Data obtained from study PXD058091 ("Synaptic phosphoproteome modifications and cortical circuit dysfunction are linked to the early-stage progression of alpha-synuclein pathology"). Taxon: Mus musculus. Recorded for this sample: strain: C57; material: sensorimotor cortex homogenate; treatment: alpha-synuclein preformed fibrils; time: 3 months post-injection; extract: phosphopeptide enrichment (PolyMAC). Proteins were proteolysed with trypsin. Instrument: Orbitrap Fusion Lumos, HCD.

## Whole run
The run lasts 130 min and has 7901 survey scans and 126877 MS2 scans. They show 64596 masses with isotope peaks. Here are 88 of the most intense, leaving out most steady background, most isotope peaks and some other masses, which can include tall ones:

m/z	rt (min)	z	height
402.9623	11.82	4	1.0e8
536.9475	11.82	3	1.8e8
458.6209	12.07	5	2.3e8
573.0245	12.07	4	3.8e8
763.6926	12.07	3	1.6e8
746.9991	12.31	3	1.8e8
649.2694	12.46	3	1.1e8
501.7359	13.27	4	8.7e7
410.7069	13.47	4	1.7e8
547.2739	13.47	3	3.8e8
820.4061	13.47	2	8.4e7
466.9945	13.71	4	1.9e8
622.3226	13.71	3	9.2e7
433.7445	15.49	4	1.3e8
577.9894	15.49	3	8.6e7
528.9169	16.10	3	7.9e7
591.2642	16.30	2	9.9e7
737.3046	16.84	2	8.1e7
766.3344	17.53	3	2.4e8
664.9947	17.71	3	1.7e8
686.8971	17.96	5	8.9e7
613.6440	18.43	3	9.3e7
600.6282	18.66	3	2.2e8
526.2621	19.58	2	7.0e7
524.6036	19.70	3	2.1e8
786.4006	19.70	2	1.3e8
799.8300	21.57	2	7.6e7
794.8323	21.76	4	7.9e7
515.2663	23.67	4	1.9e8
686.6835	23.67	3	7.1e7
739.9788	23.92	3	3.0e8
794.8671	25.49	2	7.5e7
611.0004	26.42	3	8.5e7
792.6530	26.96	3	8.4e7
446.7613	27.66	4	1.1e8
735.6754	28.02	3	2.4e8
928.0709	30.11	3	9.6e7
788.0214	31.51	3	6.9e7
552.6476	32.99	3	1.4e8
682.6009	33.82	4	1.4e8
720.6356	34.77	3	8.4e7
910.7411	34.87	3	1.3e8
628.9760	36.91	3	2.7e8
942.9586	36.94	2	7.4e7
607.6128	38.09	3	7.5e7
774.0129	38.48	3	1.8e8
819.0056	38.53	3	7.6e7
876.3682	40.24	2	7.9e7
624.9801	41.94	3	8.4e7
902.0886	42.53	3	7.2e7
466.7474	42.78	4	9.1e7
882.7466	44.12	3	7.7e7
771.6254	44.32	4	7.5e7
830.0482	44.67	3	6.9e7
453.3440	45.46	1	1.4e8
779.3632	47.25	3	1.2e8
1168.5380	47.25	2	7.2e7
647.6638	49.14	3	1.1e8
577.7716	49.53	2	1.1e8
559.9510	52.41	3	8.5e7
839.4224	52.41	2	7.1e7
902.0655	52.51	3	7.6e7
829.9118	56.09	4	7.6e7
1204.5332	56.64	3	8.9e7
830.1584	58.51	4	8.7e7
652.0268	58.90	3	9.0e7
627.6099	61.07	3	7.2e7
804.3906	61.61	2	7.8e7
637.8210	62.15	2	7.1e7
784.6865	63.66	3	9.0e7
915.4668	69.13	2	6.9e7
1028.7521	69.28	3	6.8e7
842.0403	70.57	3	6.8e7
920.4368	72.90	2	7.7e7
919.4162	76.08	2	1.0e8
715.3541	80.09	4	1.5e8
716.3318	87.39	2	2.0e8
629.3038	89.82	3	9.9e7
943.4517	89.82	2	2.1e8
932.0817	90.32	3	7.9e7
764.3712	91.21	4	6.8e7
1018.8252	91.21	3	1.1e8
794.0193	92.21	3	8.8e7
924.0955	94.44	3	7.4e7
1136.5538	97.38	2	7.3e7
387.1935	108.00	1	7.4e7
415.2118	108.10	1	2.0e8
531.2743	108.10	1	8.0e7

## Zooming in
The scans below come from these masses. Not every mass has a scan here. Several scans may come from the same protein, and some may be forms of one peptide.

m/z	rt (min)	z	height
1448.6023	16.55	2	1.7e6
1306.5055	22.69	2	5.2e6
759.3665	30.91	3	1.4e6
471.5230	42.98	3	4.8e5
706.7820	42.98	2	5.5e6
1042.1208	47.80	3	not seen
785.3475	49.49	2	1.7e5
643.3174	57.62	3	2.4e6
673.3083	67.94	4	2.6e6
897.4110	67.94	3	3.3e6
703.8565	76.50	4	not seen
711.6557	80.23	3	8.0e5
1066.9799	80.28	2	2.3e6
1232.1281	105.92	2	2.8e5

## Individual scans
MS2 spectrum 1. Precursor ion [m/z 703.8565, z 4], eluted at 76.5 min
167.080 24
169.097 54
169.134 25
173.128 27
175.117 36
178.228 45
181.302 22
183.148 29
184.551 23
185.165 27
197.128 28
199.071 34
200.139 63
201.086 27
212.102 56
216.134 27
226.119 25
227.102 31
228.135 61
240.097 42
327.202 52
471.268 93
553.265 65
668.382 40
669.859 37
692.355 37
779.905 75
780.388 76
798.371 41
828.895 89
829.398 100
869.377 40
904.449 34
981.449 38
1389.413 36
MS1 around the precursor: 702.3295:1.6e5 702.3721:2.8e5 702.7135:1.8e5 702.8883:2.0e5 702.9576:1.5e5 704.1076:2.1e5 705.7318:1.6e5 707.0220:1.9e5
Plausible peptides:
* NLVLTNGPALYPAATTSFSQKS(ph)PQAR (90%)
From: Protein FAM163B (Fam163b, Q8BUM6)
Fragment matches: y23+++ = 829.398 | y4+ = 471.268 | y15++ = 828.895 | y15-H3PO4++ = 779.905 | a2+ = 200.139 | b2+ = 228.135 | internal PA = 169.097 | b3+ = 327.202 | y6-H3PO4+ = 668.382 | y8+ = 981.449 | y1+ = 175.117 | internal PQ = 226.119

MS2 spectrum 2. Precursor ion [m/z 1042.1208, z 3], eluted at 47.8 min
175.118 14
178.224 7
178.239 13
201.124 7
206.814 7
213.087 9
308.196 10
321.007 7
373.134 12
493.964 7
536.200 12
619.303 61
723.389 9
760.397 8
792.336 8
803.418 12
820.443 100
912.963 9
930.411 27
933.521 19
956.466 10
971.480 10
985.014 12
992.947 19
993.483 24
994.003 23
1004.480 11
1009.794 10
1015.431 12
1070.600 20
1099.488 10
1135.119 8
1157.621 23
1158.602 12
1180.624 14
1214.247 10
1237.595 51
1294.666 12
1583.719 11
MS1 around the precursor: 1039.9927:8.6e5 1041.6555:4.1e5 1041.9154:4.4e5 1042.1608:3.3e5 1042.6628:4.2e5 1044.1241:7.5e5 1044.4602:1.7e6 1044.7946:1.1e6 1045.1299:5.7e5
Plausible peptides:
* KDES(ph)EEDEEEPDFAVHSHLPPLHSNR at M+1 (90%)
From: Protein FAM163B (Fam163b, Q8BUM6)
Fragment matches: y7+ = 820.443 | y10+ = 1157.621 | y9+ = 1070.600 | y8+ = 933.521 | y1+ = 175.118 | y7-NH3+ = 803.418 | y11+ = 1294.666 | internal LPP = 308.196 | y6+ = 723.389

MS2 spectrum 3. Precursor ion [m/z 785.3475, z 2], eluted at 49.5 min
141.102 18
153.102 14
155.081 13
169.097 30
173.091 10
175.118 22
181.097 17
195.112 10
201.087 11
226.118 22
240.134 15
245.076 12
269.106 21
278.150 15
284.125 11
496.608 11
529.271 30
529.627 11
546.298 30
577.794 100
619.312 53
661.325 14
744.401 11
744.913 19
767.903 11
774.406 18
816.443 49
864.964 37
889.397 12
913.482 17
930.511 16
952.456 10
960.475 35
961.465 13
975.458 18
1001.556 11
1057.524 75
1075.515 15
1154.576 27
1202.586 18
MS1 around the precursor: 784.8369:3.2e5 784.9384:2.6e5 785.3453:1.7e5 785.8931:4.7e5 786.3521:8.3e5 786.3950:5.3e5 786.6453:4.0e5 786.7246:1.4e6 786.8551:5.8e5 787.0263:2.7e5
Plausible peptides:
* FST(ph)PPGELDGGISGR (85%)
* FS(ph)TPPGELDGGISGR (5%)
From: BCL11 transcription factor A (Bcl11a, Q9QYE3)
Fragment matches for the leading candidate: y12++ = 577.794 | y11+ = 1057.524 | y13-H3PO4++ = 619.312 | y10+ = 960.475 | y6+ = 546.298 | y11++ = 529.271 | y12+ = 1154.576 | y1+ = 175.118 | y8+ = 774.406 | y7+ = 661.325 | internal PG = 155.081 | internal PGE = 284.125 | internal PP = 195.112

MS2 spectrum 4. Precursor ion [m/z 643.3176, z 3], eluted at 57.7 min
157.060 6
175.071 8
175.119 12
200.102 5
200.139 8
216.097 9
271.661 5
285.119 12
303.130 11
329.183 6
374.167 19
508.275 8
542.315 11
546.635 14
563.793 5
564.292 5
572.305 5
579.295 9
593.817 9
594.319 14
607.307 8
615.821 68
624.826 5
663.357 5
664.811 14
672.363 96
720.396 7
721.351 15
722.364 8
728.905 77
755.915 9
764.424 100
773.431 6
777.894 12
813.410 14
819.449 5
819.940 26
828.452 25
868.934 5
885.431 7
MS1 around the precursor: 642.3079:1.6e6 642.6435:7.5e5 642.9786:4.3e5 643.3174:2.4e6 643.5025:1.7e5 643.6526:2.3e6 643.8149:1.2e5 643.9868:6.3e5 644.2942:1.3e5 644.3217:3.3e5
Plausible peptides:
* SSQALLSQLYQS(ph)PNRR (99%)
From: ELAV-like protein 4 (Elavl4, Q61701)
Fragment matches: y13-H3PO4++ = 764.424 | y11-H3PO4++ = 672.363 | y12-H3PO4++ = 728.905 | y10-H3PO4++ = 615.821 | y14-H3PO4++ = 828.452 | b4+ = 374.167 | y11++ = 721.351 | y13++ = 813.410 | y10++ = 664.811 | y1+ = 175.119 | b3-H2O+ = 285.119 | y12++ = 777.894 | y4+ = 542.315 | b3+ = 303.130 | internal SQ = 216.097 | b2+ = 175.071 | y8-H3PO4++ = 508.275 | internal LSQ = 329.183 | b2-H2O+ = 157.060 | y14-NH3++ = 868.934 | y9-H3PO4++ = 572.305 | internal QA = 200.102 | y4++ = 271.661

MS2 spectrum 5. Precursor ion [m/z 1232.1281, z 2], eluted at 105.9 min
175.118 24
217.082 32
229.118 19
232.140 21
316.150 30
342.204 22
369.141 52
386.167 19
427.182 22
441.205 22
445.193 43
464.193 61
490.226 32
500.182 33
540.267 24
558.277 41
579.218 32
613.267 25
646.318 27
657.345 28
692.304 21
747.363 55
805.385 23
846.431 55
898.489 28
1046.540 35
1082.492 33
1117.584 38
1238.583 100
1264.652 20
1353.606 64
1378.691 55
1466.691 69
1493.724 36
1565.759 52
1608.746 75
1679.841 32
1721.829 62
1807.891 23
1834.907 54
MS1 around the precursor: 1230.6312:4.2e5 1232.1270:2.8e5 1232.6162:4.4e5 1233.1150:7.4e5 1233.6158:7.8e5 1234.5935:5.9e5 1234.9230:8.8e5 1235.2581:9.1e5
Plausible peptides:
* SEVELVQLVIDGVNYLIDC(cam)ER (99%)
From: Creatine kinase U-type, mitochondrial (Ckmt1, P30275)
Fragment matches: y10+ = 1238.583 | y12+ = 1466.691 | y11+ = 1353.606 | y3+ = 464.193 | y13+ = 1565.759 | b4+ = 445.193 | b5+ = 558.277 | y8+ = 1082.492 | y4+ = 579.218 | b2+ = 217.082 | b3+ = 316.150 | b6+ = 657.345 | b8+ = 898.489 | y1+ = 175.118 | b5-H2O+ = 540.267 | y6+ = 805.385 | b4-H2O+ = 427.182 | internal VEL = 342.204 | y5+ = 692.304 | internal EV = 229.118
Looks chimeric with: QAADMILLDDNFASIVTGVEEGR, charge 2, m/z 1232.61; its peaks: y2+ = 232.140 | b4+ = 386.167 | y4+ = 490.226 | y6+ = 646.318 | y7+ = 747.363 | y8+ = 846.431 | y10+ = 1046.540 | y11+ = 1117.584 | y12+ = 1264.652 | y13+ = 1378.691 | y14+ = 1493.724 | y15+ = 1608.746 | y16+ = 1721.829 | y17+ = 1834.907

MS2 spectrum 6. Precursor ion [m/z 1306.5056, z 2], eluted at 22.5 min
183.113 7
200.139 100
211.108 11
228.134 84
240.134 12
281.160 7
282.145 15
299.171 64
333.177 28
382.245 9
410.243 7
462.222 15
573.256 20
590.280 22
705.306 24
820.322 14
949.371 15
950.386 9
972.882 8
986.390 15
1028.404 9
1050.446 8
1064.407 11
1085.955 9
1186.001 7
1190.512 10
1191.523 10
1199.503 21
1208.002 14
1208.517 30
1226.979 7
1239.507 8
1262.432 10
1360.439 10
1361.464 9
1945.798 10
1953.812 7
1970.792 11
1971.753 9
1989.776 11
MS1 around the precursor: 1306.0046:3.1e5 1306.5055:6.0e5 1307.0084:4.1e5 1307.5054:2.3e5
Plausible peptides:
* NLAKPGVTSTS(ph)DS(ph)EDEDDQEGEK at M+1 (30%)
* NLAKPGVTS(ph)TSDS(ph)EDEDDQEGEK at M+1 (20%)
* NLAKPGVTST(ph)SDS(ph)EDEDDQEGEK at M+1 (15%)
* NLAKPGVT(ph)STSDS(ph)EDEDDQEGEK at M+1 (15%)
From: PC4 and SFRS1-interacting protein (Psip1, Q99JF8), if the peptide is right
Fragment matches for the leading candidate: a2+ = 200.139 | b2+ = 228.134 | b3+ = 299.171 | y3+ = 333.177 | y6+ = 705.306 | y5+ = 590.280 | y5-NH3+ = 573.256 | b3-NH3+ = 282.145 | y8+ = 949.371 | y4+ = 462.222 | y7+ = 820.322 | y9+ = 1064.407 | b2-NH3+ = 211.108 | y11+ = 1360.439 | internal KPGV = 382.245 | b3-H2O+ = 281.160 | b4-NH3+ = 410.243

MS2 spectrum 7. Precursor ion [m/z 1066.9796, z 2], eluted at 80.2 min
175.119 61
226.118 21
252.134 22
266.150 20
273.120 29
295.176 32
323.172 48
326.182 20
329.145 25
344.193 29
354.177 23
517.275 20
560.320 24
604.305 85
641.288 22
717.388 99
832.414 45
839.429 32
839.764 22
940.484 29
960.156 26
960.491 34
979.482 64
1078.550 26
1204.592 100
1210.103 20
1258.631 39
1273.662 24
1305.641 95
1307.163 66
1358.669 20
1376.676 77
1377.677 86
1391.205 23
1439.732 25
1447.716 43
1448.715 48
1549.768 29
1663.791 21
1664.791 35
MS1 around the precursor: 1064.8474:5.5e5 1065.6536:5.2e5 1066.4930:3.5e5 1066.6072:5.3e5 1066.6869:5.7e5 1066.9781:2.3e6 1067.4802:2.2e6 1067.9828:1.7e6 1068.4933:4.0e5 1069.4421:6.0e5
Plausible peptides:
* GTGGVDTAATGS(ph)VFDISNLDR (95%)
From: Creatine kinase U-type, mitochondrial (Ckmt1, P30275)
Fragment matches: y11-H3PO4+ = 1204.592 | y6+ = 717.388 | y12-H3PO4+ = 1305.641 | y13-H3PO4+ iso1 = 1377.677 | y5+ = 604.305 | y13-H3PO4+ = 1376.676 | y8+ = 979.482 | y1+ = 175.119 | y14-H3PO4+ iso1 = 1448.715 | y7+ = 832.414 | y14-H3PO4+ = 1447.716 | y16-H3PO4+ iso1 = 1664.791 | b4+ = 273.120 | y9+ = 1078.550 | internal GGVD = 329.145 | b5-H2O+ = 354.177 | b8-H2O+ = 641.288 | y16-H3PO4+ = 1663.791 | y4+ = 517.275

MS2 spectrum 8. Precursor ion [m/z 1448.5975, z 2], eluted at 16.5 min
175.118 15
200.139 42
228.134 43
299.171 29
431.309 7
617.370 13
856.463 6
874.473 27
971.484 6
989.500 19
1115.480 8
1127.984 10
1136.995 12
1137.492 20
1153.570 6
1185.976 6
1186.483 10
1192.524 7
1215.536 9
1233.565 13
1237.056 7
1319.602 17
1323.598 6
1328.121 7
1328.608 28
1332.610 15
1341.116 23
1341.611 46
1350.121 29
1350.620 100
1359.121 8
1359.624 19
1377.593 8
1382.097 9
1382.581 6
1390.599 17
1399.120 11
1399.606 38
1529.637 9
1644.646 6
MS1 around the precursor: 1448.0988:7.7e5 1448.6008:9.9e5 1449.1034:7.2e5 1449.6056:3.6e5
Plausible peptides:
* NLAKPGVTSTS(ph)DS(ph)EDEDDQEGEKKR at M+1 (25%)
* NLAKPGVTS(ph)TSDS(ph)EDEDDQEGEKKR at M+1 (25%)
* NLAKPGVTST(ph)SDS(ph)EDEDDQEGEKKR at M+1 (15%)
* NLAKPGVT(ph)STSDS(ph)EDEDDQEGEKKR at M+1 (15%)
From: PC4 and SFRS1-interacting protein (Psip1, Q99JF8), if the peptide is right
Fragment matches for the leading candidate: b2+ = 228.134 | a2+ = 200.139 | b3+ = 299.171 | y7+ = 874.473 | y8+ = 989.500 | y1+ = 175.118 | y10+ = 1233.565 | y5+ = 617.370 | prec-H3PO4++ = 1399.120 | y21-H3PO4++ iso1 = 1186.483 | y3+ = 431.309 | y21-H3PO4++ = 1185.976 | y13+ = 1644.646 | y8-H2O+ = 971.484 | y7-H2O+ = 856.463

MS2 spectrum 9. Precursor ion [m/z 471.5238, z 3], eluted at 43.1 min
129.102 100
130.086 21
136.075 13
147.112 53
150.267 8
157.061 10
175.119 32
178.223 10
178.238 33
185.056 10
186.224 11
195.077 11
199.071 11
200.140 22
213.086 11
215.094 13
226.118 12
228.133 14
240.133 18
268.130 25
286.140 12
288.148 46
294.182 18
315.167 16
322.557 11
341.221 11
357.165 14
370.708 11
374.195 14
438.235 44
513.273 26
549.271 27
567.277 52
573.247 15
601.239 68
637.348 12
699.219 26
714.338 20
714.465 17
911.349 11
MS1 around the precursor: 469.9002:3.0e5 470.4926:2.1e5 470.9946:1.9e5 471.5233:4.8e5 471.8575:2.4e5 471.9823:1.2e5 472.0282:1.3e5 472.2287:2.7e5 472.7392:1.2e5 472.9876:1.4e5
Plausible peptides:
* RMS(ph)DEFEGSFK (99%)
From: Bcl2-associated agonist of cell death (Bad, Q61337)
Fragment matches: y1-H2O+ = 129.102 | b5-H3PO4+ = 601.239 | y1+ = 147.112 | y5+ = 567.277 | b2+ = 288.148 | y4+ = 438.235 | y5-H2O+ = 549.271 | b5+ = 699.219 | y1-NH3+ = 130.086 | y6+ = 714.338 | y2+ = 294.182 | b3-H3PO4+ = 357.165

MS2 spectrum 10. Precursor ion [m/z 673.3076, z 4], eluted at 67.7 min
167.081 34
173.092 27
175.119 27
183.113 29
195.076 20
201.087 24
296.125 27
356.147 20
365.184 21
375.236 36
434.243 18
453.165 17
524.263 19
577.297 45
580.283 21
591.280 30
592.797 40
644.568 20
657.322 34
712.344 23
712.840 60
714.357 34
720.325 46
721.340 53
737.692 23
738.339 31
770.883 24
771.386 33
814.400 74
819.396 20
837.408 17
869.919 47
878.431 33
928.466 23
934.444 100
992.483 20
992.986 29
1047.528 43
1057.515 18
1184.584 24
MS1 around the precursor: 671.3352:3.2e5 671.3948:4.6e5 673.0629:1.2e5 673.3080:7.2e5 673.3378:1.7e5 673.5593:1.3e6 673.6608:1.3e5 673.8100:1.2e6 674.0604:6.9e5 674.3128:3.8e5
Plausible peptides:
* EALS(ph)PEEVQSVQEHLGYHSDSLR (99%)
From: Anamorsin (Ciapin1, Q8WTY4)
Fragment matches: y8+ = 934.444 | y14++ = 814.400 | y12-NH3++ = 712.840 | y12++ = 721.340 | y15-NH3++ = 869.919 | y5+ = 577.297 | y9+ = 1047.528 | y10++ = 592.797 | y3+ = 375.236 | y11++ = 657.322 | y6+ = 714.357 | y15++ = 878.431 | y13++ iso1 = 771.386 | b7-H3PO4+ = 738.339 | y17++ iso1 = 992.986 | a2+ = 173.092 | y1+ = 175.119 | y10+ = 1184.584 | y13++ = 770.883 | b2+ = 201.087 | y12-H2O++ = 712.344 | internal PEE = 356.147 | y17++ = 992.483 | y9++ = 524.263 | b8-H3PO4+ = 837.408

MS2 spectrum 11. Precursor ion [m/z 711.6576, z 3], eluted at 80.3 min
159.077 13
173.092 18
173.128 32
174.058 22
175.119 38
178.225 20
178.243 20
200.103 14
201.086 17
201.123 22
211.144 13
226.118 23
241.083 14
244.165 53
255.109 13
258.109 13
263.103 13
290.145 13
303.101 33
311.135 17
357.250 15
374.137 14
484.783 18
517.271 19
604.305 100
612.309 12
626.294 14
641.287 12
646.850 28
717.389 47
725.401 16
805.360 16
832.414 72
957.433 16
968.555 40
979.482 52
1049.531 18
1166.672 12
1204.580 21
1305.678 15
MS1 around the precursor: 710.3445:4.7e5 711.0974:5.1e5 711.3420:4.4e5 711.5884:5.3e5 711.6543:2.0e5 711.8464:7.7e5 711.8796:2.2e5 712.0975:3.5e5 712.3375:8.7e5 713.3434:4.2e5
Plausible peptides:
* GTGGVDTAATGS(ph)VFDISNLDR (50%)
* GTGGVDTAAT(ph)GSVFDISNLDR (20%)
* GTGGVDT(ph)AATGSVFDISNLDR (15%)
* GT(ph)GGVDTAATGSVFDISNLDR (15%)
From: Creatine kinase U-type, mitochondrial (Ckmt1, P30275)
Fragment matches for the leading candidate: y5+ = 604.305 | y7+ = 832.414 | y8+ = 979.482 | y6+ = 717.389 | y1+ = 175.119 | internal IS-CO = 173.128 | internal IS = 201.123 | y4+ = 517.271 | internal TA = 173.092 | b12-H3PO4+ = 957.433 | b4-H2O+ = 255.109 | b2+ = 159.077 | y2+ = 290.145 | internal FD = 263.103 | b8-H2O+ = 641.287

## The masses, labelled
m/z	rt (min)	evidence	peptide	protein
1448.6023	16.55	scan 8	NLAKPGVTSTS(ph)DS(ph)EDEDDQEGEKKR at M+1 (only a guess)	Psip1, if the peptide is right
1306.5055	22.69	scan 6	NLAKPGVTSTS(ph)DS(ph)EDEDDQEGEK at M+1 (only a guess)	Psip1, if the peptide is right
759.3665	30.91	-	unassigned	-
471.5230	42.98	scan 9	RMS(ph)DEFEGSFK	Bad
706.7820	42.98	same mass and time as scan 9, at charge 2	RMS(ph)DEFEGSFK	Bad
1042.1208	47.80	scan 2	KDES(ph)EEDEEEPDFAVHSHLPPLHSNR at M+1	Fam163b
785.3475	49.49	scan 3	FST(ph)PPGELDGGISGR (site uncertain)	Bcl11a
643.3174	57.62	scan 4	SSQALLSQLYQS(ph)PNRR	Elavl4
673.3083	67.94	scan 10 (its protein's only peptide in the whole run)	EALS(ph)PEEVQSVQEHLGYHSDSLR	Ciapin1 (rests on one peptide)
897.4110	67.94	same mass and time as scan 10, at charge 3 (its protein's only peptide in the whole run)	EALS(ph)PEEVQSVQEHLGYHSDSLR	Ciapin1 (rests on one peptide)
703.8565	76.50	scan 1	NLVLTNGPALYPAATTSFSQKS(ph)PQAR	Fam163b
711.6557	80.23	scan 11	GTGGVDTAATGS(ph)VFDISNLDR (site uncertain)	Ckmt1
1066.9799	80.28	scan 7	GTGGVDTAATGS(ph)VFDISNLDR	Ckmt1
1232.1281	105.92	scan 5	SEVELVQLVIDGVNYLIDC(cam)ER	Ckmt1

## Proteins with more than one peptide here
- Scans 1 and 2: 2 peptides of Protein FAM163B (Fam163b, Q8BUM6). These scans cover residues 37-88 of its 167 residues.
- Scans 5, 7 and 11: 2 peptides of Creatine kinase U-type, mitochondrial (Ckmt1, P30275). These scans cover residues 355-375 and 379-399 of its 418 residues.